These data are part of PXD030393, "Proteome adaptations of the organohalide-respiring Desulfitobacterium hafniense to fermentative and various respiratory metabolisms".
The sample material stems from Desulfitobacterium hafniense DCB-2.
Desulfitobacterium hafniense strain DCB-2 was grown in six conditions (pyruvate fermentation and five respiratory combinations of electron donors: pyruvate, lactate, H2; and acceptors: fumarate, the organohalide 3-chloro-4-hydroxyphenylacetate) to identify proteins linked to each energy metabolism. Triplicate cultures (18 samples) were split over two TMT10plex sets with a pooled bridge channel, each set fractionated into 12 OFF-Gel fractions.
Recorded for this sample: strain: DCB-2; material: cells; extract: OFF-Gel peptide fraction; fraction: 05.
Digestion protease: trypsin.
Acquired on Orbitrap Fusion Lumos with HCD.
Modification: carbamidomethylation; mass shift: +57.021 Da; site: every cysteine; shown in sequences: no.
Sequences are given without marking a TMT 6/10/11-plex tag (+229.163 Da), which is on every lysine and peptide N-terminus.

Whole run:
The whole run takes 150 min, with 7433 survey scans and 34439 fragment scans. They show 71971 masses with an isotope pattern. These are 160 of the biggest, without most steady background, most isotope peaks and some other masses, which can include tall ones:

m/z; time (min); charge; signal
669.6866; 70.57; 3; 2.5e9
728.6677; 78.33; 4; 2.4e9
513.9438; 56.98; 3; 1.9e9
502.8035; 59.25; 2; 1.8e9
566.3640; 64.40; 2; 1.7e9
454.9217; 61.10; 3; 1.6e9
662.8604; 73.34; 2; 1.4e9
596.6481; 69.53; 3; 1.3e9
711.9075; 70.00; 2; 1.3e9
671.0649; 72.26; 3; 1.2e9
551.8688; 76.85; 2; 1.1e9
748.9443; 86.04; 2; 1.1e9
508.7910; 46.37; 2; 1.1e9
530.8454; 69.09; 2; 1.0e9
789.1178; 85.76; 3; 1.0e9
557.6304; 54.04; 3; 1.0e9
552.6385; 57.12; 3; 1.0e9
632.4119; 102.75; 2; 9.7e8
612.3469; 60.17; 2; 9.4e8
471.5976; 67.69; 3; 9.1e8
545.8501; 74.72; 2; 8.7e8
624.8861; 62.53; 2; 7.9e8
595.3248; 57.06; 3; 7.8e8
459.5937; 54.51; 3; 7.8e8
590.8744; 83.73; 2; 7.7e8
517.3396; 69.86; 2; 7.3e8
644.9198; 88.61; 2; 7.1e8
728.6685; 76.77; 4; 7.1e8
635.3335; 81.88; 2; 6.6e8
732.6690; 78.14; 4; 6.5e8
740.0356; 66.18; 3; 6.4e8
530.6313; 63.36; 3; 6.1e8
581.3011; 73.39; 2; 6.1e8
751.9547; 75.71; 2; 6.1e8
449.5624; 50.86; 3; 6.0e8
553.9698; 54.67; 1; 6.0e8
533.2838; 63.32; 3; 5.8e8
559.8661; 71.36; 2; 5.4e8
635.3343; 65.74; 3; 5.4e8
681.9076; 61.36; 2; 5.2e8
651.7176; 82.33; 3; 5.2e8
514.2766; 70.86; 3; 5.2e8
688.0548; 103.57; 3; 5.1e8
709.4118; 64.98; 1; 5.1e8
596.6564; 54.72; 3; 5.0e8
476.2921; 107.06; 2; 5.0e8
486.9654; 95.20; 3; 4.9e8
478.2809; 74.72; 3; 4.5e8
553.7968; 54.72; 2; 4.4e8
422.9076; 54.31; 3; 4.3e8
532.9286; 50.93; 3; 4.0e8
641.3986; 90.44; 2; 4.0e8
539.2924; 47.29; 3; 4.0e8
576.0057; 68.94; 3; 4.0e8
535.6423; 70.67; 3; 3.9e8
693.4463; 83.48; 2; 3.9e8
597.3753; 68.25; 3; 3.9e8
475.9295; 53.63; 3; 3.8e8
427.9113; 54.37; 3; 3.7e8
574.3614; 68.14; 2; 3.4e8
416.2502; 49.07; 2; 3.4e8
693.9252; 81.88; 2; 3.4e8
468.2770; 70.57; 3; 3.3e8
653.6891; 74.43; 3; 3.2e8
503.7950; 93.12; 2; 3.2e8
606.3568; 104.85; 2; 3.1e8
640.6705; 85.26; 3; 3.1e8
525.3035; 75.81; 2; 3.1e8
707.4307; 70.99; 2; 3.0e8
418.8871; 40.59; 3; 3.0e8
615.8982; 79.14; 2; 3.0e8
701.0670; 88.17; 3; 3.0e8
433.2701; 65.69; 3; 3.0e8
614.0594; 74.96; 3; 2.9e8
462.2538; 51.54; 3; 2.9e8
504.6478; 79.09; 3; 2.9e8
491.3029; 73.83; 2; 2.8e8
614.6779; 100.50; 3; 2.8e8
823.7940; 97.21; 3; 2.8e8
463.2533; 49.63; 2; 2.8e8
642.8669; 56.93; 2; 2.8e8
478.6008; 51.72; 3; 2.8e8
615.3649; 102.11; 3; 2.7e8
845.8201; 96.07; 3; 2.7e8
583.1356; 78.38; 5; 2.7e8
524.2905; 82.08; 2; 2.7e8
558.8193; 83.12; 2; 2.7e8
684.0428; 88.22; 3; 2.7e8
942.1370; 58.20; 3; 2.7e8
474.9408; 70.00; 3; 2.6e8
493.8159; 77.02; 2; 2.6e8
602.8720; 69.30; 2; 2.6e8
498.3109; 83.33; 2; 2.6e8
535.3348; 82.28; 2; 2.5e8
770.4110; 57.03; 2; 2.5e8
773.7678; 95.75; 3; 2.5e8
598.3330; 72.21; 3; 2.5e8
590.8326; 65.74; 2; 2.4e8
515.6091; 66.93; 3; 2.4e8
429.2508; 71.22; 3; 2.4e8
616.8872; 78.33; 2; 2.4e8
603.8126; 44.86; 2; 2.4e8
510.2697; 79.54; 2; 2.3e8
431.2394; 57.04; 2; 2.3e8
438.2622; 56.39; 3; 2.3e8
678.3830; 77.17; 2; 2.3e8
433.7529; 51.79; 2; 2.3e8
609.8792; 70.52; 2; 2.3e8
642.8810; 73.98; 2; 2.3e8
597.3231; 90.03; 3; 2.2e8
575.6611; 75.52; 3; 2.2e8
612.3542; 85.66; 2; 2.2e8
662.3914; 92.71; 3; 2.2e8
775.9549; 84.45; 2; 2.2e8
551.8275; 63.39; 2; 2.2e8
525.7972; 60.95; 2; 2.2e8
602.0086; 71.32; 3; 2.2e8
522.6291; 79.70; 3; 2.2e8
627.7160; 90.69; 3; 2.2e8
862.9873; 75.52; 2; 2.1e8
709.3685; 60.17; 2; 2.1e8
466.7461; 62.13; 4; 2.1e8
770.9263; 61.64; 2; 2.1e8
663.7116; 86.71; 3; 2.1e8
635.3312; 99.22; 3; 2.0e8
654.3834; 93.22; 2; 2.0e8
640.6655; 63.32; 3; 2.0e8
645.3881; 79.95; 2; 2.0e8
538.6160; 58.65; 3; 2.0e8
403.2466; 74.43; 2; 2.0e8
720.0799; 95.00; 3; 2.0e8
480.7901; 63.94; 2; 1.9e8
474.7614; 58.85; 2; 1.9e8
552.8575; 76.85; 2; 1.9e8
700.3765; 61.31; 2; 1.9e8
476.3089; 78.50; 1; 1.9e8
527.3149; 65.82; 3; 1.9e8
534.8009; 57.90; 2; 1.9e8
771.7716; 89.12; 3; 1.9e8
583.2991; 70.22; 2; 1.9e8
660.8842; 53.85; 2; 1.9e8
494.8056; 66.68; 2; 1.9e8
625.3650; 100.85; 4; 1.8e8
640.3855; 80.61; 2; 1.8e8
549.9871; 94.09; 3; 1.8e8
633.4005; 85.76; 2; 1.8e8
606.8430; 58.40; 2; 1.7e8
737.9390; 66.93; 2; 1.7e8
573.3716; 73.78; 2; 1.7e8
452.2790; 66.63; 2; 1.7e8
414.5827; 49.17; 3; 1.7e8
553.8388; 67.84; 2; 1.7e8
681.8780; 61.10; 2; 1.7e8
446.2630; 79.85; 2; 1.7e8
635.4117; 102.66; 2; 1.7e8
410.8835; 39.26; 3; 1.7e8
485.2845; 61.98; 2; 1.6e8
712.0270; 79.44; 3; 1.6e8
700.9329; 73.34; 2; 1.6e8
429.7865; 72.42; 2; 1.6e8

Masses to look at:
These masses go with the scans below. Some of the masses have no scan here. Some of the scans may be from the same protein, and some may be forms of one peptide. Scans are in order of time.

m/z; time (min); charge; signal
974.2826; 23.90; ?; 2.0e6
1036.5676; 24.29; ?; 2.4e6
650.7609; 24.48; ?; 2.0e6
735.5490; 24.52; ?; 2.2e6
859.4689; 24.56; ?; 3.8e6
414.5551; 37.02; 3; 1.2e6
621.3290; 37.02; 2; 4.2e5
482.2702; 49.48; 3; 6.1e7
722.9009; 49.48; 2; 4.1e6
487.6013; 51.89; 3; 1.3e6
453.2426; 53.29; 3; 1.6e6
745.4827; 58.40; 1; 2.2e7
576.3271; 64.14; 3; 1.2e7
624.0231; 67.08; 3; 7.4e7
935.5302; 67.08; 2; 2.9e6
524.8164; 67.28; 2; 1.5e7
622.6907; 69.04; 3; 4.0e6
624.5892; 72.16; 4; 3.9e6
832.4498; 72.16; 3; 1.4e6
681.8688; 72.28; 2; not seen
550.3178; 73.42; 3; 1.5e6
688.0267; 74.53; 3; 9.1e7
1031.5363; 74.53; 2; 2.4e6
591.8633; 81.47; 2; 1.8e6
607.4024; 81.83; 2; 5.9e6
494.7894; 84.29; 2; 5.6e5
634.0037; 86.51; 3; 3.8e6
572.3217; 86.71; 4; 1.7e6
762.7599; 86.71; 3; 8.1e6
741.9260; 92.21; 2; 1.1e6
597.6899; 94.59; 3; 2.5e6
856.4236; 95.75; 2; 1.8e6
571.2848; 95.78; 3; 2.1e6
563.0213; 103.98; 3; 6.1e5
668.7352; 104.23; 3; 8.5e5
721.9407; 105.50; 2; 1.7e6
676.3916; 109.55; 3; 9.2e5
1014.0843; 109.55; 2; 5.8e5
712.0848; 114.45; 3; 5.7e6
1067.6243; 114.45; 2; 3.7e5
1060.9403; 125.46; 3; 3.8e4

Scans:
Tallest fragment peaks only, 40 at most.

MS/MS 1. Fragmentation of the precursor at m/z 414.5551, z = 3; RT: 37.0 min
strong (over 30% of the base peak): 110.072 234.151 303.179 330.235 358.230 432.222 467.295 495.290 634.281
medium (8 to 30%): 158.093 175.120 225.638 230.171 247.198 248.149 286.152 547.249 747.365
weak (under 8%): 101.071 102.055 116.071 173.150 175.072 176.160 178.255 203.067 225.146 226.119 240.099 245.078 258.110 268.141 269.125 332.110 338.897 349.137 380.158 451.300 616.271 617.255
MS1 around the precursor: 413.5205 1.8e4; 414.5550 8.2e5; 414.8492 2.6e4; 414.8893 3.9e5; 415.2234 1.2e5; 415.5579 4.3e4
Best hit: QHLSDEQR
Confidence in the match: firm
Identified fragments:
m/z 101.071: Q immonium
m/z 102.055: E immonium
m/z 110.072: H immonium
m/z 158.093: y1-NH3
m/z 175.072: int SD-CO
m/z 175.120: y1
m/z 203.067: int SD
m/z 230.171: tag ion
m/z 240.099: int EQ-H2O
m/z 245.078: int DE
m/z 248.149: b2 2+
m/z 258.110: int EQ
m/z 286.152: y2-NH3
m/z 303.179: y2
m/z 330.235: a1
m/z 332.110: int SDE
m/z 358.230: b1
m/z 432.222: y3
m/z 467.295: a2
m/z 495.290: b2
m/z 547.249: y4
m/z 616.271: y5-H2O
m/z 617.255: y5-NH3
m/z 634.281: y5
m/z 747.365: y6

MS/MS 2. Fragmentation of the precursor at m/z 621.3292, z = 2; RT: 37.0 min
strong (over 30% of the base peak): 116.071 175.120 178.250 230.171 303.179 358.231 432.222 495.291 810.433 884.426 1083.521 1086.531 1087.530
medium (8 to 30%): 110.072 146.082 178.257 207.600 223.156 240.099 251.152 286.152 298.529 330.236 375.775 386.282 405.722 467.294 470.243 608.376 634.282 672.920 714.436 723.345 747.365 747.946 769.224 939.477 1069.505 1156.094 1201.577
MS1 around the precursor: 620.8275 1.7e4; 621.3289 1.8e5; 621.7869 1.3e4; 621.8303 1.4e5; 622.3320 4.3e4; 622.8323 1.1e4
Same neutral mass as scan 1, in a different charge state and at about the same time. Recurring here: scan 1's b1, b2, y1, y2, y3, y5 and y6.
Best hit: QHLSDEQR
Confidence in the match: firm
Identified fragments:
m/z 110.072: H immonium
m/z 175.120: y1
m/z 223.156: int HL-CO
m/z 230.171: tag ion
m/z 251.152: int HL
m/z 286.152: y2-NH3
m/z 303.179: y2
m/z 330.236: a1
m/z 358.231: b1
m/z 405.722: b5 2+
m/z 432.222: y3
m/z 467.294: a2
m/z 470.243: b6 2+
m/z 495.291: b2
m/z 608.376: b3
m/z 634.282: y5
m/z 747.365: y6
m/z 810.433: b5
m/z 884.426: y7
m/z 939.477: b6

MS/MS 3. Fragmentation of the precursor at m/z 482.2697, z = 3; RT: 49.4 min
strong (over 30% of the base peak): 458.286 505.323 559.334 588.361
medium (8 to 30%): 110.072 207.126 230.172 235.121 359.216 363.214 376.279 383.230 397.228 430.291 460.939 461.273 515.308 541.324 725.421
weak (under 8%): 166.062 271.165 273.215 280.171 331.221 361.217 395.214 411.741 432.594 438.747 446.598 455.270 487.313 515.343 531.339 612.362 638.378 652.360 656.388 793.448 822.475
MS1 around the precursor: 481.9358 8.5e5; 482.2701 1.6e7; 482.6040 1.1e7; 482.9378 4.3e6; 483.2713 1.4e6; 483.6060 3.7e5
Best hit: EVTPHM(ox)EK
Confidence in the match: firm
Identified fragments:
m/z 110.072: H immonium
m/z 207.126: int PH-CO
m/z 230.172: tag ion
m/z 235.121: int PH
m/z 331.221: a1
m/z 359.216: b1
m/z 363.214: y4-CH4SO 2+
m/z 376.279: y1
m/z 395.214: y4 2+
m/z 397.228: b5 2+
m/z 430.291: a2
m/z 458.286: b2
m/z 460.939: precursor-CH4SO 3+
m/z 487.313: y2-H2O
m/z 505.323: y2
m/z 531.339: a3
m/z 541.324: b3-H2O
m/z 559.334: b3
m/z 588.361: y3-CH4SO
m/z 638.378: b4-H2O
m/z 652.360: y3
m/z 656.388: b4
m/z 725.421: y4-CH4SO
m/z 793.448: b5
m/z 822.475: y5-CH4SO

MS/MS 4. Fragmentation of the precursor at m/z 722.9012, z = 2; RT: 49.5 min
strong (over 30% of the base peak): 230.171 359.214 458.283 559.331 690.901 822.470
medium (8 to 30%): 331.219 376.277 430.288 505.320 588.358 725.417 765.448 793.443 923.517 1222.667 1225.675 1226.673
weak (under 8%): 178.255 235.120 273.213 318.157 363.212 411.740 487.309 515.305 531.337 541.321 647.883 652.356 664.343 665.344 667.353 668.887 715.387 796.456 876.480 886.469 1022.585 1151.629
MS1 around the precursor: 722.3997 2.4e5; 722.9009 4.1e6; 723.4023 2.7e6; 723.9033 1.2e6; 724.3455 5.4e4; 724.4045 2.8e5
Same neutral mass as scan 3, in a different charge state and at about the same time. The peaks in common include scan 3's b1, b2, b3, b5, y1, y2 and y3.
Best hit: EVTPHM(ox)EK
Confidence in the match: firm
Identified fragments:
m/z 230.171: tag ion
m/z 331.219: a1
m/z 359.214: b1
m/z 376.277: y1
m/z 430.288: a2
m/z 458.283: b2
m/z 487.309: y2-H2O
m/z 505.320: y2
m/z 531.337: a3
m/z 541.321: b3-H2O
m/z 559.331: b3
m/z 588.358: y3-CH4SO
m/z 652.356: y3
m/z 690.901: precursor-CH4SO 2+
m/z 725.417: y4-CH4SO
m/z 765.448: a5
m/z 793.443: b5
m/z 822.470: y5-CH4SO
m/z 876.480: b6-CH4SO
m/z 886.469: y5
m/z 923.517: y6-CH4SO
m/z 1022.585: y7-CH4SO

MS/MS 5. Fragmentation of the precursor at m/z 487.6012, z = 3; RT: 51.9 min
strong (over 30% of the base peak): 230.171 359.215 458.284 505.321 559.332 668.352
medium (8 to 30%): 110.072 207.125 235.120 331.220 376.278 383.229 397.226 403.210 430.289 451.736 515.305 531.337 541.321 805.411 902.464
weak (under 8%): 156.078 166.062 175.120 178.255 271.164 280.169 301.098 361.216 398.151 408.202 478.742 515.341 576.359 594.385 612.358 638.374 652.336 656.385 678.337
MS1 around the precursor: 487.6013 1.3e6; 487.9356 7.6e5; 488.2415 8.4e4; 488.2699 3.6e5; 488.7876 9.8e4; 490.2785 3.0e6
Relative to scan 4, the neutral mass is about 15.99 Da heavier. Recurring here: scan 4's b1, b2, b3, y1 and y2. Shifted by that mass: scan 4's y3 to 668.352, y5 to 902.464.
Best hit: EVTPHM(diox)EK
Confidence in the match: good
Identified fragments:
m/z 110.072: H immonium
m/z 207.125: int PH-CO
m/z 230.171: tag ion
m/z 235.120: int PH
m/z 301.098: int HM(diox)
m/z 331.220: a1
m/z 359.215: b1
m/z 376.278: y1
m/z 397.226: b5 2+
m/z 398.151: int PHM(diox)
m/z 403.210: y4 2+
m/z 430.289: a2
m/z 451.736: y5 2+
m/z 458.284: b2
m/z 478.742: b6 2+
m/z 505.321: y2
m/z 531.337: a3
m/z 541.321: b3-H2O
m/z 559.332: b3
m/z 638.374: b4-H2O
m/z 656.385: b4
m/z 668.352: y3
m/z 805.411: y4
m/z 902.464: y5

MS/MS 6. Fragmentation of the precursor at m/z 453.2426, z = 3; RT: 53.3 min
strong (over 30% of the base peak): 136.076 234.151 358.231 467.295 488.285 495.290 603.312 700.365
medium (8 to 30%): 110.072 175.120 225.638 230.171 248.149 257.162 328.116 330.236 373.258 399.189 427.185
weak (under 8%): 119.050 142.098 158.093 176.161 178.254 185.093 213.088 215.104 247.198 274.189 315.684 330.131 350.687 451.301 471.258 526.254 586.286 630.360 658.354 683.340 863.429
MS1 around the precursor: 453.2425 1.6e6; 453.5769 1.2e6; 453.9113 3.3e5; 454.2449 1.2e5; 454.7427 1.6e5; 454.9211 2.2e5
Best hit: QHYPDDVVR
Confidence in the match: firm
Identified fragments:
m/z 110.072: H immonium
m/z 136.076: Y immonium
m/z 158.093: y1-NH3
m/z 175.120: y1
m/z 185.093: int PD-CO
m/z 213.088: int PD
m/z 215.104: int DV
m/z 230.171: tag ion
m/z 248.149: b2 2+
m/z 257.162: y2-NH3
m/z 274.189: y2
m/z 328.116: int PDD
m/z 330.131: int DDV
m/z 330.236: a1
m/z 350.687: y6 2+
m/z 358.231: b1
m/z 373.258: y3
m/z 427.185: int PDDV
m/z 467.295: a2
m/z 471.258: y4-NH3
m/z 488.285: y4
m/z 495.290: b2
m/z 526.254: int PDDVV
m/z 586.286: y5-NH3
m/z 603.312: y5
m/z 630.360: a3
m/z 658.354: b3
m/z 683.340: y6-NH3
m/z 700.365: y6
m/z 863.429: y7

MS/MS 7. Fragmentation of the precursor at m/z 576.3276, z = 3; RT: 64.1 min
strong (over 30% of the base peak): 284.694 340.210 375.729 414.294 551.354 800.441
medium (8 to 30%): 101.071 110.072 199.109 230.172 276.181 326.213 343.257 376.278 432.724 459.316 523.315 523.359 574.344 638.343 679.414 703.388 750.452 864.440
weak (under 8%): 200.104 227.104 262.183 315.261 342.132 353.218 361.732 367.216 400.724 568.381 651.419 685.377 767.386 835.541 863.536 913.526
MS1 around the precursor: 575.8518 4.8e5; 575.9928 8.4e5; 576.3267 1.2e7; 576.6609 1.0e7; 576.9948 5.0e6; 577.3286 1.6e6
Best hit: IAHQALPEDM(ox)K
Confidence in the match: firm
Identified fragments:
m/z 101.071: Q immonium
m/z 110.072: H immonium
m/z 199.109: int PE-CO
m/z 200.104: int QA
m/z 227.104: int PE
m/z 230.172: tag ion
m/z 276.181: b3 2+
m/z 315.261: a1
m/z 340.210: b4 2+
m/z 342.132: int PED
m/z 343.257: b1
m/z 367.216: b5-NH3 2+
m/z 375.729: b5 2+
m/z 376.278: y1
m/z 400.724: y5-CH4SO 2+
m/z 414.294: b2
m/z 432.724: y5 2+
m/z 459.316: y2-CH4SO
m/z 523.315: y2
m/z 523.359: a3
m/z 551.354: b3
m/z 574.344: y3-CH4SO
m/z 638.343: y3
m/z 651.419: a4
m/z 679.414: b4
m/z 703.388: y4-CH4SO
m/z 750.452: b5
m/z 767.386: y4
m/z 800.441: y5-CH4SO
m/z 835.541: a6
m/z 863.536: b6
m/z 864.440: y5
m/z 913.526: y6-CH4SO

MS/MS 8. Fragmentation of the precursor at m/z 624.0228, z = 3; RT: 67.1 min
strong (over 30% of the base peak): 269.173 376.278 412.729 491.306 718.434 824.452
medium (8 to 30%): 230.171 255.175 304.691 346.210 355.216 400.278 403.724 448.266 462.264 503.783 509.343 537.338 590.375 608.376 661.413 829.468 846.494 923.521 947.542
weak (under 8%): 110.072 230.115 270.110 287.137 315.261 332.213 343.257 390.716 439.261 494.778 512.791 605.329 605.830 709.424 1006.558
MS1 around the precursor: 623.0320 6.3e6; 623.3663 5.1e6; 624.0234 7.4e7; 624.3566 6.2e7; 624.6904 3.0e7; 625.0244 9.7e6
Best hit: IGHATDVTQGAVDK
Confidence in the match: firm
Identified fragments:
m/z 110.072: H immonium
m/z 230.115: int TQ
m/z 230.171: tag ion
m/z 269.173: b3 2+
m/z 287.137: int TQG
m/z 304.691: b4 2+
m/z 315.261: a1
m/z 343.257: b1
m/z 346.210: b5-H2O 2+
m/z 355.216: b5 2+
m/z 376.278: y1
m/z 400.278: b2
m/z 403.724: b6-H2O 2+
m/z 412.729: b6 2+
m/z 462.264: b7 2+
m/z 491.306: y2
m/z 503.783: b8-H2O 2+
m/z 509.343: a3
m/z 512.791: b8 2+
m/z 537.338: b3
m/z 590.375: y3
m/z 605.329: b10 2+
m/z 605.830: b10 2+ iso1
m/z 608.376: b4
m/z 661.413: y4
m/z 709.424: b5
m/z 718.434: y5
m/z 824.452: b6
m/z 829.468: y6-NH3
m/z 846.494: y6
m/z 923.521: b7
m/z 947.542: y7
m/z 1006.558: b8-H2O

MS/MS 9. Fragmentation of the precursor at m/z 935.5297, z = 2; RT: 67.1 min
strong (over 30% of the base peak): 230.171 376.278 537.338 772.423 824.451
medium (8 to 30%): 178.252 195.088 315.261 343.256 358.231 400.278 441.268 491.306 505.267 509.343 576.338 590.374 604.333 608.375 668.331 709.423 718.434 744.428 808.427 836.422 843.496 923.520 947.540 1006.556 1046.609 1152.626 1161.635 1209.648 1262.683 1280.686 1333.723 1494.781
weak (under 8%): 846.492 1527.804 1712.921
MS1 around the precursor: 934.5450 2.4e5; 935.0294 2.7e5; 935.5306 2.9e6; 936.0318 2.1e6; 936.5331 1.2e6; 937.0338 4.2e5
The same neutral mass as scan 8, in a different charge state and at about the same time. Shared peaks include that scan's b6, b7, y1, y2, y3, y5, y6 and y7.
Best hit: IGHATDVTQGAVDK
Confidence in the match: firm
Identified fragments:
m/z 195.088: int GH
m/z 230.171: tag ion
m/z 315.261: a1
m/z 343.256: b1
m/z 376.278: y1
m/z 400.278: b2
m/z 491.306: y2
m/z 509.343: a3
m/z 537.338: b3
m/z 590.374: y3
m/z 608.375: b4
m/z 709.423: b5
m/z 718.434: y5
m/z 824.451: b6
m/z 846.492: y6
m/z 923.520: b7
m/z 947.540: y7
m/z 1006.556: b8-H2O
m/z 1046.609: y8
m/z 1152.626: b9
m/z 1161.635: y9
m/z 1209.648: b10
m/z 1262.683: y10
m/z 1280.686: b11
m/z 1333.723: y11
m/z 1494.781: b13
m/z 1527.804: y13

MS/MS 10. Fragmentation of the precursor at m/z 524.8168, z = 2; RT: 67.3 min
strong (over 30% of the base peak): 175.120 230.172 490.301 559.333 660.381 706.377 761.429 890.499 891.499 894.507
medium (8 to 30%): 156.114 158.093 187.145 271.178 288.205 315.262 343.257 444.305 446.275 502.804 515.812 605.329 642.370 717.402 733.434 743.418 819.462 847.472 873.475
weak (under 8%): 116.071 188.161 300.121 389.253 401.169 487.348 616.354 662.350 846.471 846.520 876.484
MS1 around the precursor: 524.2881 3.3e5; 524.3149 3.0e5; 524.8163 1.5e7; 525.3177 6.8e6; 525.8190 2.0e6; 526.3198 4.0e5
Best hit: ITDTTLR
Confidence in the match: good
Identified fragments:
m/z 158.093: y1-NH3
m/z 175.120: y1
m/z 230.172: tag ion
m/z 271.178: y2-NH3
m/z 288.205: y2
m/z 315.262: a1
m/z 343.257: b1
m/z 389.253: y3
m/z 444.305: b2
m/z 490.301: y4
m/z 515.812: precursor-H2O 2+
m/z 559.333: b3
m/z 605.329: y5
m/z 642.370: b4-H2O
m/z 660.381: b4
m/z 706.377: y6
m/z 733.434: a5
m/z 743.418: b5-H2O
m/z 761.429: b5

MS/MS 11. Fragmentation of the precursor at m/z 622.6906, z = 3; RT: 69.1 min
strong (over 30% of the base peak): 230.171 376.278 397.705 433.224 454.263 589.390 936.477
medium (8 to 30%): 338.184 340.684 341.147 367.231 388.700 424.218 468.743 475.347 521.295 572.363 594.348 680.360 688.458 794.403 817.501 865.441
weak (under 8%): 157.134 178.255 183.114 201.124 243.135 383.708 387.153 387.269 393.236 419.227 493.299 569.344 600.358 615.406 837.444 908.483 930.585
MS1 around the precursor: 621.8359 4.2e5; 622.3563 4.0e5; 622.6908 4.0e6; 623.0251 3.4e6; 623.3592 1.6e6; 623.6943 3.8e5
Best hit: HSPENAAIEVNVK
Confidence in the match: firm
Identified fragments:
m/z 230.171: tag ion
m/z 243.135: int IE
m/z 340.684: b4 2+
m/z 341.147: int PEN
m/z 367.231: b1
m/z 376.278: y1
m/z 388.700: b5-H2O 2+
m/z 397.705: b5 2+
m/z 424.218: b6-H2O 2+
m/z 433.224: b6 2+
m/z 454.263: b2
m/z 468.743: b7 2+
m/z 475.347: y2
m/z 572.363: y3-NH3
m/z 589.390: y3
m/z 680.360: b4
m/z 688.458: y4
m/z 794.403: b5
m/z 817.501: y5
m/z 837.444: a6
m/z 865.441: b6
m/z 908.483: a7
m/z 930.585: y6
m/z 936.477: b7

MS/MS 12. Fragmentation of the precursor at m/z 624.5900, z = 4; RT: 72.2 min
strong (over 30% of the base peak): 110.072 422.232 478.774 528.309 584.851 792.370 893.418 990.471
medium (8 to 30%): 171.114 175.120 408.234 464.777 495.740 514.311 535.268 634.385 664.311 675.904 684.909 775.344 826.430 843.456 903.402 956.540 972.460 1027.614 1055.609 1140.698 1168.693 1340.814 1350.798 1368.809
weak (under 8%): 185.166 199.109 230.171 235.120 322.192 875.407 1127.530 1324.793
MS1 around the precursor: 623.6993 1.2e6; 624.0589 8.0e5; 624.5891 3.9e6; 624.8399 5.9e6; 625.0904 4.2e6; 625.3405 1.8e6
Best hit: RQEAEIVLVTHPTQESCLR
Confidence in the match: firm
Identified fragments:
m/z 110.072: H immonium
m/z 171.114: int PT-CO
m/z 175.120: y1
m/z 199.109: int PT
m/z 230.171: tag ion
m/z 235.120: int HP
m/z 322.192: b3 2+
m/z 422.232: b5 2+
m/z 478.774: b6 2+
m/z 495.740: y8 2+
m/z 528.309: b7 2+
m/z 535.268: y4
m/z 584.851: b8 2+
m/z 634.385: b9 2+
m/z 664.311: y5
m/z 675.904: b10-H2O 2+
m/z 684.909: b10 2+
m/z 775.344: y6-NH3
m/z 792.370: y6
m/z 826.430: b5-NH3
m/z 843.456: b5
m/z 875.407: y7-H2O
m/z 893.418: y7
m/z 956.540: b6
m/z 972.460: y8-H2O
m/z 990.471: y8
m/z 1027.614: a7
m/z 1055.609: b7
m/z 1127.530: y9
m/z 1140.698: a8
m/z 1168.693: b8
m/z 1340.814: a10
m/z 1350.798: b10-H2O
m/z 1368.809: b10

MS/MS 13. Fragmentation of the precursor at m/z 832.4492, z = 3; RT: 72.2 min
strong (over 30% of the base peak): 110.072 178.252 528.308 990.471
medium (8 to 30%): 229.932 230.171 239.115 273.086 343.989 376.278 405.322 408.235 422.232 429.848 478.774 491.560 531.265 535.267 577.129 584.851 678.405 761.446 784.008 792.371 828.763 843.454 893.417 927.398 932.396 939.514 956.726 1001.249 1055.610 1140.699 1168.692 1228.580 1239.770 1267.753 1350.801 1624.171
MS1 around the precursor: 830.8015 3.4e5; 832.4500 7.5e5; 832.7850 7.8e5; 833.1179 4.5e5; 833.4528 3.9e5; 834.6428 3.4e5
Same neutral mass as scan 12, at another charge and at about the same time. The peaks in common include scan 12's b7, b7 2+, b8, b8 2+, y4, y6, y7 and y8.
Best hit: RQEAEIVLVTHPTQESCLR
Confidence in the match: firm
Identified fragments:
m/z 110.072: H immonium
m/z 230.171: tag ion
m/z 239.115: int TH
m/z 422.232: b5 2+
m/z 478.774: b6 2+
m/z 528.308: b7 2+
m/z 535.267: y4
m/z 584.851: b8 2+
m/z 792.371: y6
m/z 843.454: b5
m/z 893.417: y7
m/z 939.514: b6-NH3
m/z 990.471: y8
m/z 1055.610: b7
m/z 1140.699: a8
m/z 1168.692: b8
m/z 1228.580: y10
m/z 1239.770: a9
m/z 1267.753: b9
m/z 1350.801: b10-H2O

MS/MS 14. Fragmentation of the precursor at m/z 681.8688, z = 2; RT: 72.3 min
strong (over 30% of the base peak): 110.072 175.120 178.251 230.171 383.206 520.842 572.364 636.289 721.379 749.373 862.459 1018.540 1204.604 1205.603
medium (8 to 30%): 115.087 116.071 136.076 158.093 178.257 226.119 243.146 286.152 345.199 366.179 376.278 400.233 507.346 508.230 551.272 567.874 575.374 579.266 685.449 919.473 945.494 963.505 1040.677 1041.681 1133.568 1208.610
Best hit: DM(diox)AGLLTPQR
Confidence in the match: good
Identified fragments:
m/z 158.093: y1-NH3
m/z 175.120: y1
m/z 230.171: tag ion
m/z 286.152: y2-NH3
m/z 345.199: b1
m/z 383.206: y3-NH3
m/z 400.233: y3
m/z 508.230: b2
m/z 551.272: a3
m/z 579.266: b3
m/z 636.289: b4
m/z 721.379: a5
m/z 749.373: b5
m/z 862.459: b6
m/z 945.494: b7-H2O
m/z 963.505: b7
m/z 1018.540: y9

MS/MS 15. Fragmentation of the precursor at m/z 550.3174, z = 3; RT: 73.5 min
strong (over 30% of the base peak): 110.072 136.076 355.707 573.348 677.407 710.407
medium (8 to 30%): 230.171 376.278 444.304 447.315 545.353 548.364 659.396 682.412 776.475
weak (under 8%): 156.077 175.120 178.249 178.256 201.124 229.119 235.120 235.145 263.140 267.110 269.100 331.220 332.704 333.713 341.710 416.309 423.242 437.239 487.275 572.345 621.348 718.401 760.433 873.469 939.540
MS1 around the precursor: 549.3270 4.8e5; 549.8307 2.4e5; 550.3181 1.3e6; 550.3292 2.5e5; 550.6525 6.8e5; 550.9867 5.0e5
Best hit: TLEHYVETAK
Confidence in the match: firm
Identified fragments:
m/z 110.072: H immonium
m/z 136.076: Y immonium
m/z 201.124: int VE-CO
m/z 229.119: int VE
m/z 230.171: tag ion
m/z 235.145: int YV-CO
m/z 263.140: int YV
m/z 267.110: int EH
m/z 331.220: b1
m/z 355.707: b4 2+
m/z 376.278: y1
m/z 416.309: a2
m/z 437.239: b5 2+
m/z 444.304: b2
m/z 447.315: y2
m/z 545.353: a3
m/z 548.364: y3
m/z 573.348: b3
m/z 659.396: y4-H2O
m/z 677.407: y4
m/z 682.412: a4
m/z 710.407: b4
m/z 776.475: y5
m/z 873.469: b5
m/z 939.540: y6

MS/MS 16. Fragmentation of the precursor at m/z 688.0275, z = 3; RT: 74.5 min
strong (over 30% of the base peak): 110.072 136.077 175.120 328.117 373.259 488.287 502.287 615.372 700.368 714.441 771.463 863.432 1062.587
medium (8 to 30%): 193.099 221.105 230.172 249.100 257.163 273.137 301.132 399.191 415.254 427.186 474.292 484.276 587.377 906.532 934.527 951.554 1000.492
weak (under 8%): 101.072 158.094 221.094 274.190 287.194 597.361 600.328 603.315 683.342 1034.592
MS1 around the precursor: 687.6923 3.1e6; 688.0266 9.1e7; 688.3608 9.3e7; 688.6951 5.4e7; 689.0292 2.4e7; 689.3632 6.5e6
Against scan 6, this peptide measures about 704.35 Da heavier. Recurring here: scan 6's y1, y2, y3, y4, y5, y6 and y7. Shifted by that mass, divided by the ion's charge: that scan's b1 to 1062.587 (b8 here), b2 2+ to 600.328 (b9 2+ here).
Best hit: GQSLVGYQHYPDDVVR
Confidence in the match: firm
Identified fragments:
m/z 101.072: Q immonium
m/z 110.072: H immonium
m/z 136.077: Y immonium
m/z 158.094: y1-NH3
m/z 175.120: y1
m/z 193.099: int GY-CO
m/z 221.094: int GY
m/z 230.172: tag ion
m/z 257.163: y2-NH3
m/z 273.137: int HY-CO
m/z 274.190: y2
m/z 287.194: b1
m/z 301.132: int HY
m/z 328.117: int PDD
m/z 373.259: y3
m/z 415.254: b2
m/z 427.186: int PDDV
m/z 474.292: a3
m/z 484.276: b3-H2O
m/z 488.287: y4
m/z 502.287: b3
m/z 587.377: a4
m/z 597.361: b4-H2O
m/z 600.328: b9 2+
m/z 603.315: y5
m/z 615.372: b4
m/z 683.342: y6-NH3
m/z 700.368: y6
m/z 714.441: b5
m/z 771.463: b6
m/z 863.432: y7
m/z 906.532: a7
m/z 934.527: b7
m/z 1000.492: y8
m/z 1034.592: a8
m/z 1062.587: b8

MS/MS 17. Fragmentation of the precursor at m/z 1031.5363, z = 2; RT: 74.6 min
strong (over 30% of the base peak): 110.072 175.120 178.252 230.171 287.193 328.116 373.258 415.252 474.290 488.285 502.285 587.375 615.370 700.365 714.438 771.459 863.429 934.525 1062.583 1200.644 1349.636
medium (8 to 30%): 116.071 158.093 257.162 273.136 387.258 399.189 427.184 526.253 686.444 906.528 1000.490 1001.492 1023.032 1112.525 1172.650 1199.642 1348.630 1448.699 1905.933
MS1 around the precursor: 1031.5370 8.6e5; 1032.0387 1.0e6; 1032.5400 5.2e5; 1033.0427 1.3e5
The same neutral mass as scan 16, at another charge and at about the same time. Recurring here: that scan's b7, b8, y1, y3, y4, y6, y7 and y8.
Best hit: GQSLVGYQHYPDDVVR
Confidence in the match: firm
Identified fragments:
m/z 110.072: H immonium
m/z 158.093: y1-NH3
m/z 175.120: y1
m/z 230.171: tag ion
m/z 257.162: y2-NH3
m/z 287.193: b1
m/z 328.116: int PDD
m/z 373.258: y3
m/z 387.258: a2
m/z 415.252: b2
m/z 427.184: int PDDV
m/z 474.290: a3
m/z 488.285: y4
m/z 502.285: b3
m/z 526.253: int PDDVV
m/z 587.375: a4
m/z 615.370: b4
m/z 686.444: a5
m/z 700.365: y6
m/z 714.438: b5
m/z 771.459: b6
m/z 863.429: y7
m/z 906.528: a7
m/z 934.525: b7
m/z 1000.490: y8
m/z 1001.492: y8 iso1
m/z 1023.032: precursor-NH3 2+
m/z 1062.583: b8
m/z 1199.642: b9
m/z 1348.630: y11

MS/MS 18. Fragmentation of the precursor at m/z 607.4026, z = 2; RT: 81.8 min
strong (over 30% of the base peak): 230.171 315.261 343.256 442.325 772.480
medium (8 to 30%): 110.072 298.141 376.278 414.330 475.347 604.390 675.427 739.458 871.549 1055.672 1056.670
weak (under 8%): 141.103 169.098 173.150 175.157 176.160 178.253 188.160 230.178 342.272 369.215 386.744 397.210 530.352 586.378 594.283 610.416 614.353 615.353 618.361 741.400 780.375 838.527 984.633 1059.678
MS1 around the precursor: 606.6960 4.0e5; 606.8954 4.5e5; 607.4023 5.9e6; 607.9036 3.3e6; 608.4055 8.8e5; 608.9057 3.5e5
Best hit: LVPAEVK
Confidence in the match: firm
Identified fragments:
m/z 141.103: int PA-CO
m/z 169.098: int PA
m/z 230.171: tag ion
m/z 298.141: int PAE
m/z 315.261: a1
m/z 343.256: b1
m/z 376.278: y1
m/z 386.744: y5 2+
m/z 397.210: int VPAE
m/z 414.330: a2
m/z 442.325: b2
m/z 475.347: y2
m/z 586.378: y3-H2O
m/z 604.390: y3
m/z 610.416: b4
m/z 675.427: y4
m/z 739.458: b5
m/z 772.480: y5
m/z 838.527: b6
m/z 871.549: y6

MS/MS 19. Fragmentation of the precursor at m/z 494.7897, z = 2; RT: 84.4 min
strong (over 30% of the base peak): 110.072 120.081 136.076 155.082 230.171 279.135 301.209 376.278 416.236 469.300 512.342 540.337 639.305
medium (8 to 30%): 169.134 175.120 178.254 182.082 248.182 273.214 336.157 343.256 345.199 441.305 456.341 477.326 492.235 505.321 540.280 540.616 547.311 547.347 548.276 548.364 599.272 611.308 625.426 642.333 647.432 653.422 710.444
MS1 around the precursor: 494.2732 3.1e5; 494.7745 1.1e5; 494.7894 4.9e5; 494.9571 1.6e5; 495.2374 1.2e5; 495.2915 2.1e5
Best hit: APAAIGPY
Confidence in the match: firm
Identified fragments:
m/z 136.076: Y immonium
m/z 182.082: y1
m/z 230.171: tag ion
m/z 273.214: a1
m/z 279.135: y2
m/z 301.209: b1
m/z 336.157: y3
m/z 441.305: a3
m/z 469.300: b3
m/z 512.342: a4
m/z 540.337: b4
m/z 625.426: a5
m/z 653.422: b5
m/z 710.444: b6

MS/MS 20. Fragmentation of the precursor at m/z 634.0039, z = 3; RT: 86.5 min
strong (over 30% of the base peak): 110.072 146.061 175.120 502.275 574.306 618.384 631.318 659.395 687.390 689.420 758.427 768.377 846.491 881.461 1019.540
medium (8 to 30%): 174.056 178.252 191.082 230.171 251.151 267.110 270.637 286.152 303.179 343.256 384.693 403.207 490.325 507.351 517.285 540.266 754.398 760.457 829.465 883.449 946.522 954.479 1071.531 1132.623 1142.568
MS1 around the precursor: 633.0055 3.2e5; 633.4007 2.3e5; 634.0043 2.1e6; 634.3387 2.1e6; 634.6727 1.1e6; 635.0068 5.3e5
Best hit: TGEGLAAW(kyn)LHEAQQR
Confidence in the match: good
Identified fragments:
m/z 110.072: H immonium
m/z 175.120: y1
m/z 230.171: tag ion
m/z 251.151: int LH
m/z 267.110: int HE
m/z 286.152: y2-NH3
m/z 303.179: y2
m/z 384.693: y6 2+
m/z 502.275: y4
m/z 517.285: b3
m/z 574.306: b4
m/z 631.318: y5
m/z 659.395: a5
m/z 687.390: b5
m/z 758.427: b6
m/z 768.377: y6
m/z 829.465: b7
m/z 881.461: y7
m/z 1019.540: b8
m/z 1071.531: y8
m/z 1132.623: b9
m/z 1142.568: y9

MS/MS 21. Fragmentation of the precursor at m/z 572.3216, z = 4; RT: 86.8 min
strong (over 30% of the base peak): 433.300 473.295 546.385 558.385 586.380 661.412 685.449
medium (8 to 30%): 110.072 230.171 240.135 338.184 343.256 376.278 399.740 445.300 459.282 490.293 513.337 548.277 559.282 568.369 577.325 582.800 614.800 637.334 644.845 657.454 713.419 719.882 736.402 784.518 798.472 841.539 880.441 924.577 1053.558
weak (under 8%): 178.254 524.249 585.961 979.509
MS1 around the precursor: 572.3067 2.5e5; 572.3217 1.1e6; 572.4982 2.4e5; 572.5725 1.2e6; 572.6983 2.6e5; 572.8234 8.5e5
Best hit: VGSIVVGTVQGDM(ox)HDIGK
Confidence in the match: firm
Identified fragments:
m/z 110.072: H immonium
m/z 230.171: tag ion
m/z 376.278: y1
m/z 399.740: y5 2+
m/z 433.300: y2
m/z 445.300: a3
m/z 473.295: b3
m/z 546.385: y3
m/z 558.385: a4
m/z 559.282: y8 2+
m/z 568.369: b4-H2O
m/z 586.380: b4
m/z 614.800: y9-NH3 2+
m/z 657.454: a5
m/z 661.412: y4
m/z 685.449: b5
m/z 784.518: b6
m/z 798.472: y5
m/z 841.539: b7
m/z 924.577: b8-H2O
m/z 1053.558: y8-CH4SO

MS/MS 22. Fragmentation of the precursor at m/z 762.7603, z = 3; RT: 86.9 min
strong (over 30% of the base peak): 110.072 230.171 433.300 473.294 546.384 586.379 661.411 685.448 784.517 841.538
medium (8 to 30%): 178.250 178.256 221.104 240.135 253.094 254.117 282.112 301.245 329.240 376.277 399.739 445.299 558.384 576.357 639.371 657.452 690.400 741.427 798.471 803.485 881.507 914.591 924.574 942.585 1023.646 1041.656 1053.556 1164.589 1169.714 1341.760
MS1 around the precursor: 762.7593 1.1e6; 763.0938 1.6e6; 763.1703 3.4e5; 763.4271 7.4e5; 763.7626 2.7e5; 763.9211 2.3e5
The same neutral mass as scan 21, in a different charge state and at about the same time. Recurring here: that scan's b6, b7, y1, y2, y3, y4, y5 and y5 2+.
Best hit: VGSIVVGTVQGDM(ox)HDIGK
Confidence in the match: firm
Identified fragments:
m/z 110.072: H immonium
m/z 230.171: tag ion
m/z 253.094: int HD
m/z 301.245: a1
m/z 329.240: b1
m/z 376.277: y1
m/z 399.739: y5 2+
m/z 433.300: y2
m/z 445.299: a3
m/z 473.294: b3
m/z 546.384: y3
m/z 558.384: a4
m/z 586.379: b4
m/z 657.452: a5
m/z 661.411: y4
m/z 685.448: b5
m/z 741.427: precursor-CH4SO 3+
m/z 784.517: b6
m/z 798.471: y5
m/z 841.538: b7
m/z 881.507: y6-CH4SO
m/z 914.591: a8
m/z 924.574: b8-H2O
m/z 942.585: b8
m/z 1023.646: b9-H2O
m/z 1041.656: b9
m/z 1053.556: y8-CH4SO
m/z 1169.714: b10
m/z 1341.760: b12

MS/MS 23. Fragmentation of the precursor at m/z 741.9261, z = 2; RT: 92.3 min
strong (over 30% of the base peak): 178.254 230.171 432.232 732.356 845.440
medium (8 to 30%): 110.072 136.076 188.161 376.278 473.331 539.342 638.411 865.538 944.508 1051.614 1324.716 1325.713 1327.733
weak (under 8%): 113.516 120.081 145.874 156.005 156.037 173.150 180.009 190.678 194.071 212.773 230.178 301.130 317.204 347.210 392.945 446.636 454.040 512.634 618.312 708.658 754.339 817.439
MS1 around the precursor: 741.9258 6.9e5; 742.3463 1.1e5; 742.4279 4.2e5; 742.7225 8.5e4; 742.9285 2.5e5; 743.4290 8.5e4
Best hit: SDWNLVYK
Confidence in the match: firm
Identified fragments:
m/z 136.076: Y immonium
m/z 230.171: tag ion
m/z 301.130: int WN
m/z 317.204: b1
m/z 376.278: y1
m/z 432.232: b2
m/z 539.342: y2
m/z 618.312: b3
m/z 638.411: y3
m/z 732.356: b4
m/z 817.439: a5
m/z 845.440: b5
m/z 865.538: y5
m/z 944.508: b6
m/z 1051.614: y6

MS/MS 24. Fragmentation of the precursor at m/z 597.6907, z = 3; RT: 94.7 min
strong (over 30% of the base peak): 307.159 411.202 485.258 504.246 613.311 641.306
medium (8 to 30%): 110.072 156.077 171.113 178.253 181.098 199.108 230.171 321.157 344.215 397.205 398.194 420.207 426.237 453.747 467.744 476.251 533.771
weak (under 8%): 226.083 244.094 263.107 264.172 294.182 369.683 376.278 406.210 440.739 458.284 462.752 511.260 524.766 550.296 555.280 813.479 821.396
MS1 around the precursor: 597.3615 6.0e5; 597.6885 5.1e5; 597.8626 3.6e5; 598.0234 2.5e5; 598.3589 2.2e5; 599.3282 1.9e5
Best hit: NGPVGSVELGYLK
Confidence in the match: tentative
Identified fragments:
m/z 230.171: tag ion
m/z 344.215: b1
m/z 376.278: y1

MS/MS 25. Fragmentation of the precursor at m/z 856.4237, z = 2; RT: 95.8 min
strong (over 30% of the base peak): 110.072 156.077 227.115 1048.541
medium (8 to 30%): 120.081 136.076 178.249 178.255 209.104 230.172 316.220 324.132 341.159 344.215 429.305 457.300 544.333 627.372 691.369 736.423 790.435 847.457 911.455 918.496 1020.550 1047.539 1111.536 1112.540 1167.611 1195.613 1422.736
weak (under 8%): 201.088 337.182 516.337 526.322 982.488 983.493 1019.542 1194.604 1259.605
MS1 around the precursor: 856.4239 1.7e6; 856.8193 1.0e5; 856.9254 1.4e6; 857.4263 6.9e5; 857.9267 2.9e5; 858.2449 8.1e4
Best hit: NLSM(ox)YGAEFLNAH
Confidence in the match: firm
Identified fragments:
m/z 110.072: H immonium
m/z 120.081: F immonium
m/z 136.076: Y immonium
m/z 156.077: y1
m/z 201.088: int AE
m/z 209.104: y2-H2O
m/z 227.115: y2
m/z 230.172: tag ion
m/z 316.220: a1
m/z 324.132: y3-NH3
m/z 341.159: y3
m/z 344.215: b1
m/z 429.305: a2
m/z 457.300: b2
m/z 516.337: a3
m/z 526.322: b3-H2O
m/z 544.333: b3
m/z 627.372: b4-CH4SO
m/z 691.369: b4
m/z 790.435: b5-CH4SO
m/z 847.457: b6-CH4SO
m/z 911.455: b6
m/z 918.496: b7-CH4SO
m/z 982.488: b7
m/z 983.493: b7 iso1
m/z 1047.539: b8-CH4SO
m/z 1048.541: b8-CH4SO iso1
m/z 1111.536: b8
m/z 1194.604: b9-CH4SO

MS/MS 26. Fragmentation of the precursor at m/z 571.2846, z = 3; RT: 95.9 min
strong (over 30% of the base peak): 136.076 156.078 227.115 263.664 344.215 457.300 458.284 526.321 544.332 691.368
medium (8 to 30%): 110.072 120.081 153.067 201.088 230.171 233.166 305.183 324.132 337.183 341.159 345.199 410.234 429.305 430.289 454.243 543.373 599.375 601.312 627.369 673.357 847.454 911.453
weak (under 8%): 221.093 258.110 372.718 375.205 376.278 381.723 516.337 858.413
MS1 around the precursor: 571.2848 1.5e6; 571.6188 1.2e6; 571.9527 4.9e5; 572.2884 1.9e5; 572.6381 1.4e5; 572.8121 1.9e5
Same neutral mass as scan 25, in a different charge state and at about the same time. Shared peaks include scan 25's b1, b2, b3, b4, b6, y1, y2 and y3.
Best hit: NLSM(ox)YGAEFLNAH
Confidence in the match: firm
Identified fragments:
m/z 110.072: H immonium
m/z 120.081: F immonium
m/z 136.076: Y immonium
m/z 156.078: y1
m/z 201.088: int AE
m/z 221.093: int YG
m/z 227.115: y2
m/z 230.171: tag ion
m/z 258.110: int GAE
m/z 324.132: y3-NH3
m/z 341.159: y3
m/z 344.215: b1
m/z 375.205: int FLN
m/z 429.305: a2
m/z 454.243: y4
m/z 457.300: b2
m/z 516.337: a3
m/z 526.321: b3-H2O
m/z 544.332: b3
m/z 601.312: y5
m/z 627.369: b4-CH4SO
m/z 673.357: b4-H2O
m/z 691.368: b4
m/z 847.454: b6-CH4SO
m/z 858.413: y8
m/z 911.453: b6

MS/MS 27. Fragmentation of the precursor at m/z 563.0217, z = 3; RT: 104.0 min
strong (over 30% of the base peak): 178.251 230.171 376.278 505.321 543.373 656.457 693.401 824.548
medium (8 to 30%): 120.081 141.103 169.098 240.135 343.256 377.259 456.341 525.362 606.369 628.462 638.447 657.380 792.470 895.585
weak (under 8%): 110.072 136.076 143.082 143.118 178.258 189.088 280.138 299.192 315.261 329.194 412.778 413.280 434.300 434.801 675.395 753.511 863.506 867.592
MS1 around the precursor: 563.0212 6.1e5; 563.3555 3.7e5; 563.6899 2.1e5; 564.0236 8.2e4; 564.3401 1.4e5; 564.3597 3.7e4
Best hit: LLSLPAAVSTEK
Confidence in the match: firm
Identified fragments:
m/z 141.103: int PA-CO
m/z 143.082: int AA
m/z 169.098: int PA
m/z 189.088: int ST
m/z 230.171: tag ion
m/z 240.135: int PAA
m/z 315.261: a1
m/z 343.256: b1
m/z 376.278: y1
m/z 456.341: b2
m/z 505.321: y2
m/z 525.362: b3-H2O
m/z 543.373: b3
m/z 606.369: y3
m/z 628.462: a4
m/z 638.447: b4-H2O
m/z 656.457: b4
m/z 675.395: y4-H2O
m/z 693.401: y4
m/z 753.511: b5
m/z 792.470: y5
m/z 824.548: b6
m/z 863.506: y6
m/z 867.592: a7
m/z 895.585: b7

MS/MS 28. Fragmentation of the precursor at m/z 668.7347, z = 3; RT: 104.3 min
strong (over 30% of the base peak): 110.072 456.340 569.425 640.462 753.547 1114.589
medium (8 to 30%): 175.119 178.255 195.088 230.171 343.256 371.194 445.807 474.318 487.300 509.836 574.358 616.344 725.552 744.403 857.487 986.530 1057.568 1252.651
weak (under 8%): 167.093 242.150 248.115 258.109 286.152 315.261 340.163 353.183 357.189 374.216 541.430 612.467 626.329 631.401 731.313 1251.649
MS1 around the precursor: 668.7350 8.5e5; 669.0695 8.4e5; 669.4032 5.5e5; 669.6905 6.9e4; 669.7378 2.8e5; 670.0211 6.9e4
Best hit: LLLALHGAELQEIAQR
Confidence in the match: firm
Identified fragments:
m/z 110.072: H immonium
m/z 167.093: int HG-CO
m/z 175.119: y1
m/z 195.088: int HG
m/z 230.171: tag ion
m/z 242.150: int LQ
m/z 258.109: int QE
m/z 286.152: y2-NH3
m/z 315.261: a1
m/z 343.256: b1
m/z 353.183: int ELQ-H2O
m/z 357.189: y3-NH3
m/z 371.194: int ELQ
m/z 374.216: y3
m/z 445.807: b6 2+
m/z 456.340: b2
m/z 474.318: b7 2+
m/z 487.300: y4
m/z 509.836: b8 2+
m/z 541.430: a3
m/z 569.425: b3
m/z 574.358: b9 2+
m/z 612.467: a4
m/z 616.344: y5
m/z 626.329: y11 2+
m/z 640.462: b4
m/z 725.552: a5
m/z 744.403: y6
m/z 753.547: b5
m/z 857.487: y7
m/z 986.530: y8
m/z 1057.568: y9
m/z 1114.589: y10
m/z 1251.649: y11
m/z 1252.651: y11 iso1

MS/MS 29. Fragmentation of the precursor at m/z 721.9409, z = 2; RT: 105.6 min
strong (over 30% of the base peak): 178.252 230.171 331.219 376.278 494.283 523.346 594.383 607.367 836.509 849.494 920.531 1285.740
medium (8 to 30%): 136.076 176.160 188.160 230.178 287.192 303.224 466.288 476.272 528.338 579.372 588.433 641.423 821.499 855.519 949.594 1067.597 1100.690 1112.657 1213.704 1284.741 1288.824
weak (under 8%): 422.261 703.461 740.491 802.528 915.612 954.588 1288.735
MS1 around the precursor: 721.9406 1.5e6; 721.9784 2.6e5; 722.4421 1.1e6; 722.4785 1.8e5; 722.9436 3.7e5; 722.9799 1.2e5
Best hit: TYILEAFK
Confidence in the match: firm
Identified fragments:
m/z 136.076: Y immonium
m/z 230.171: tag ion
m/z 303.224: a1
m/z 331.219: b1
m/z 376.278: y1
m/z 466.288: a2
m/z 476.272: b2-H2O
m/z 494.283: b2
m/z 523.346: y2
m/z 579.372: a3
m/z 594.383: y3
m/z 607.367: b3
m/z 821.499: a5
m/z 836.509: y5
m/z 849.494: b5
m/z 920.531: b6
m/z 949.594: y6
m/z 1067.597: b7
m/z 1112.657: y7
Another precursor seems to contribute: IGQIVDVIK, 2+, precursor 721.98. Ions: b3 528.338, y3 588.433, b4 641.423, y4 703.461, b5 740.491, y5 802.528, b6 855.519, y6 915.612, b7 954.588, y8 1100.690

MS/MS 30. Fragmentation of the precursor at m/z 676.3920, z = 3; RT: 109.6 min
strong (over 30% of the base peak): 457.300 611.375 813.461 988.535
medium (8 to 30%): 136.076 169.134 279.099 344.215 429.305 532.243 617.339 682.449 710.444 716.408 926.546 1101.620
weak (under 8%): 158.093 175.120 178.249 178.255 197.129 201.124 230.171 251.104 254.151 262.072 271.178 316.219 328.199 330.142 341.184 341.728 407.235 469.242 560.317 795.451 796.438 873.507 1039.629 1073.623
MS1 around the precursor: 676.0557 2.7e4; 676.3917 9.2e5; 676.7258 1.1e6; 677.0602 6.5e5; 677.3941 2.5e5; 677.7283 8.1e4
Best hit: NIPGVYDIIPVGSQGIR
Confidence in the match: firm
Identified fragments:
m/z 136.076: Y immonium
m/z 158.093: y1-NH3
m/z 169.134: int PV-CO
m/z 175.120: y1
m/z 197.129: int PV
m/z 230.171: tag ion
m/z 251.104: int YD-CO
m/z 254.151: int PGV
m/z 271.178: y2-NH3
m/z 279.099: int YD
m/z 316.219: a1
m/z 328.199: y3-NH3
m/z 330.142: int GSQG
m/z 341.184: int PVGS
m/z 344.215: b1
m/z 407.235: y8 2+
m/z 429.305: a2
m/z 457.300: b2
m/z 469.242: int PVGSQ
m/z 532.243: int PGVYD
m/z 560.317: y5
m/z 611.375: b4
m/z 617.339: y6
m/z 682.449: a5
m/z 710.444: b5
m/z 716.408: y7
m/z 795.451: y8-H2O
m/z 796.438: y8-NH3
m/z 813.461: y8
m/z 873.507: b6
m/z 926.546: y9
m/z 988.535: b7
m/z 1039.629: y10
m/z 1073.623: a8
m/z 1101.620: b8

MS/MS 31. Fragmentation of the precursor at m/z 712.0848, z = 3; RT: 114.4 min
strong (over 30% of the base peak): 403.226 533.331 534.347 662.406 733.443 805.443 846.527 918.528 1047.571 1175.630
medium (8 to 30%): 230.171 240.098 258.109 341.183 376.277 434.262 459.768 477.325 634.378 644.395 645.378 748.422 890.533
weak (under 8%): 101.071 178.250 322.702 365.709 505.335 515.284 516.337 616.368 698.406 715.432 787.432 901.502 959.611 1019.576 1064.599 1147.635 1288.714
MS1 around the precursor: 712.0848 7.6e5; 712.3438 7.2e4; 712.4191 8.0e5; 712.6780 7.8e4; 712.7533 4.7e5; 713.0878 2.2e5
Best hit: GFVTNGLEQIIAQGTK
Confidence in the match: firm
Identified fragments:
m/z 101.071: Q immonium
m/z 230.171: tag ion
m/z 240.098: int EQ-H2O
m/z 258.109: int EQ
m/z 322.702: y4-H2O 2+
m/z 376.277: y1
m/z 434.262: b2
m/z 477.325: y2
m/z 505.335: a3
m/z 516.337: y3-H2O
m/z 533.331: b3
m/z 534.347: y3
m/z 616.368: b4-H2O
m/z 634.378: b4
m/z 644.395: y4-H2O
m/z 645.378: y4-NH3
m/z 662.406: y4
m/z 715.432: y5-H2O
m/z 733.443: y5
m/z 748.422: b5
m/z 787.432: b6-H2O
m/z 805.443: b6
m/z 846.527: y6
m/z 890.533: a7
m/z 901.502: b7-NH3
m/z 918.528: b7
m/z 959.611: y7
m/z 1019.576: a8
m/z 1047.571: b8
m/z 1147.635: a9
m/z 1175.630: b9
m/z 1288.714: b10

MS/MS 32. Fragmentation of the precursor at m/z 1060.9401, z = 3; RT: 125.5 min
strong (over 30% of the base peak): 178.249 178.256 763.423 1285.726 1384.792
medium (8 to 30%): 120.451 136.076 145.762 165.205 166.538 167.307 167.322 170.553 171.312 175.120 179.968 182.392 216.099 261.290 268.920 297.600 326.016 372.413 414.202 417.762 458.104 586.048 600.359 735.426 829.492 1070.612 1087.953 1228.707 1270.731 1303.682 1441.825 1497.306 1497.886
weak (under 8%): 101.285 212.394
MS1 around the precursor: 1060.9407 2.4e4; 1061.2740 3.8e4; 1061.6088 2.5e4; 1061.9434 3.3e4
Best hit: AELGYPPLVTPTSQIVGTQAVLNVLSGAR
Confidence in the match: good
Identified fragments:
m/z 136.076: Y immonium
m/z 175.120: y1
m/z 216.099: int SQ
m/z 414.202: int PTSQ
m/z 600.359: b4
m/z 735.426: a5
m/z 763.423: b5
m/z 829.492: y8
m/z 1070.612: b8
m/z 1228.707: y12
m/z 1270.731: b10
m/z 1285.726: y13
m/z 1384.792: y14
m/z 1497.886: y15

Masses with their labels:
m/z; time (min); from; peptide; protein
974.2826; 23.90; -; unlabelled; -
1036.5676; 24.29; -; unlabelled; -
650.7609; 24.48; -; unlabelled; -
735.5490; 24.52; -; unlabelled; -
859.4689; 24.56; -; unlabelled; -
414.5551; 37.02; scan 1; QHLSDEQR; histidine kinase (B8FXM5)
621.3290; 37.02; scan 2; QHLSDEQR; histidine kinase (B8FXM5)
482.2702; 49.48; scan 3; EVTPHM(ox)EK; Methyl-accepting chemotaxis sensory transducer (B8FPD3)
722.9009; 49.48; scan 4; EVTPHM(ox)EK; Methyl-accepting chemotaxis sensory transducer (B8FPD3)
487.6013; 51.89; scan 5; EVTPHM(diox)EK; Methyl-accepting chemotaxis sensory transducer (B8FPD3)
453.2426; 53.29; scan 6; QHYPDDVVR; Acetyl-CoA carboxylase, biotin carboxyl carrier protein (B8FQ65)
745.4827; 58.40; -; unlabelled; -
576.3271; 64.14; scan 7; IAHQALPEDM(ox)K; Transcriptional regulator, TetR family (B8FWM5)
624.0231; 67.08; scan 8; IGHATDVTQGAVDK; Methyl-accepting chemotaxis sensory transducer (B8FPD3)
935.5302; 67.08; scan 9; IGHATDVTQGAVDK; Methyl-accepting chemotaxis sensory transducer (B8FPD3)
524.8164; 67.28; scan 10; ITDTTLR; Acetyl-CoA carboxylase, biotin carboxyl carrier protein (B8FQ65)
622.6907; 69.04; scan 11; HSPENAAIEVNVK; histidine kinase (B8FXM5)
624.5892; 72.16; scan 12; RQEAEIVLVTHPTQESCLR; Homoserine dehydrogenase (B8FU93)
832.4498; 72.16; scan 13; RQEAEIVLVTHPTQESCLR; Homoserine dehydrogenase (B8FU93)
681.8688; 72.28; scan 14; DM(diox)AGLLTPQR; Acetyl-CoA carboxylase, biotin carboxyl carrier protein (B8FQ65)
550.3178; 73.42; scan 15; TLEHYVETAK; Acetyl-CoA carboxylase, biotin carboxyl carrier protein (B8FQ65)
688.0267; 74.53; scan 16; GQSLVGYQHYPDDVVR; Acetyl-CoA carboxylase, biotin carboxyl carrier protein (B8FQ65)
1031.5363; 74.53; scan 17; GQSLVGYQHYPDDVVR; Acetyl-CoA carboxylase, biotin carboxyl carrier protein (B8FQ65)
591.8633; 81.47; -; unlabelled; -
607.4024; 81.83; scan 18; LVPAEVK; Acetyl-CoA carboxylase, biotin carboxyl carrier protein (B8FQ65)
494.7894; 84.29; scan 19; APAAIGPY; Endoribonuclease L-PSP (B8G261)
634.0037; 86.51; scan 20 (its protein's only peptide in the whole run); TGEGLAAW(kyn)LHEAQQR; Cobalamin synthesis protein P47K (B8FR41) (rests on one peptide)
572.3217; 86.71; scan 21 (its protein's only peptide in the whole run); VGSIVVGTVQGDM(ox)HDIGK; Cobalamin-binding protein (Q24TY2) (rests on one peptide)
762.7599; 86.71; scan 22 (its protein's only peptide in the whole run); VGSIVVGTVQGDM(ox)HDIGK; Cobalamin-binding protein (Q24TY2) (rests on one peptide)
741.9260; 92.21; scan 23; SDWNLVYK; Transcriptional regulator, TetR family (B8FWM5)
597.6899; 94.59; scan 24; NGPVGSVELGYLK (uncertain); Replicative DNA helicase (B8G0I7), if the peptide is right
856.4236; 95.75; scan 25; NLSM(ox)YGAEFLNAH; Transcriptional regulator, TetR family (B8FWM5)
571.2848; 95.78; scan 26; NLSM(ox)YGAEFLNAH; Transcriptional regulator, TetR family (B8FWM5)
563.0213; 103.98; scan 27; LLSLPAAVSTEK; PurM-like N-terminal domain-containing protein (B8FSB8)
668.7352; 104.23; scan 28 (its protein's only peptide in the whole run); LLLALHGAELQEIAQR; Homoserine dehydrogenase (B8G2C4) (rests on one peptide)
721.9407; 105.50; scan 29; TYILEAFK; Homoserine dehydrogenase (B8FU93)
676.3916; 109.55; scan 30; NIPGVYDIIPVGSQGIR; PurM-like N-terminal domain-containing protein (B8FSB8)
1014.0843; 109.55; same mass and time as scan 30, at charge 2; NIPGVYDIIPVGSQGIR; PurM-like N-terminal domain-containing protein (B8FSB8)
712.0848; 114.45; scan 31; GFVTNGLEQIIAQGTK; Oxidoreductase FAD/NAD(P)-binding domain protein (B8FQ59)
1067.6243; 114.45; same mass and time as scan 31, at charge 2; GFVTNGLEQIIAQGTK; Oxidoreductase FAD/NAD(P)-binding domain protein (B8FQ59)
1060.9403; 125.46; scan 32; AELGYPPLVTPTSQIVGTQAVLNVLSGAR; Acetyl-CoA carboxylase, biotin carboxyl carrier protein (B8FQ65)

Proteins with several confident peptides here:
- Scans 1, 2 and 11: 2 peptides of histidine kinase (Dhaf_4625, B8FXM5). These scans cover residues 258-265 and 407-419 of its 505 residues.
- Scans 3, 4, 5, 8 and 9: 2 peptides of Methyl-accepting chemotaxis sensory transducer (Dhaf_1610, B8FPD3). These scans cover residues 153-160 and 367-380 of its 572 residues.
- Scans 6, 10, 14, 15, 16, 17, 18 and 32: 7 peptides of Acetyl-CoA carboxylase, biotin carboxyl carrier protein (Dhaf_3508, B8FQ65). These scans cover residues 6-12, 84-99, 152-161, 175-184, 329-357 and 360-366 of its 621 residues.
- Scans 7, 23, 25 and 26: 3 peptides of Transcriptional regulator, TetR family (Dhaf_4522, B8FWM5). These scans cover residues 84-96, 104-114 and 119-126 of its 191 residues.
- Scans 12, 13 and 29: 2 peptides of Homoserine dehydrogenase (Dhaf_2479, B8FU93). These scans cover residues 87-94 and 385-403 of its 431 residues.
- Scans 27 and 30: 2 peptides of PurM-like N-terminal domain-containing protein (Dhaf_3890, B8FSB8). These scans cover residues 94-105 and 169-185 of its 257 residues.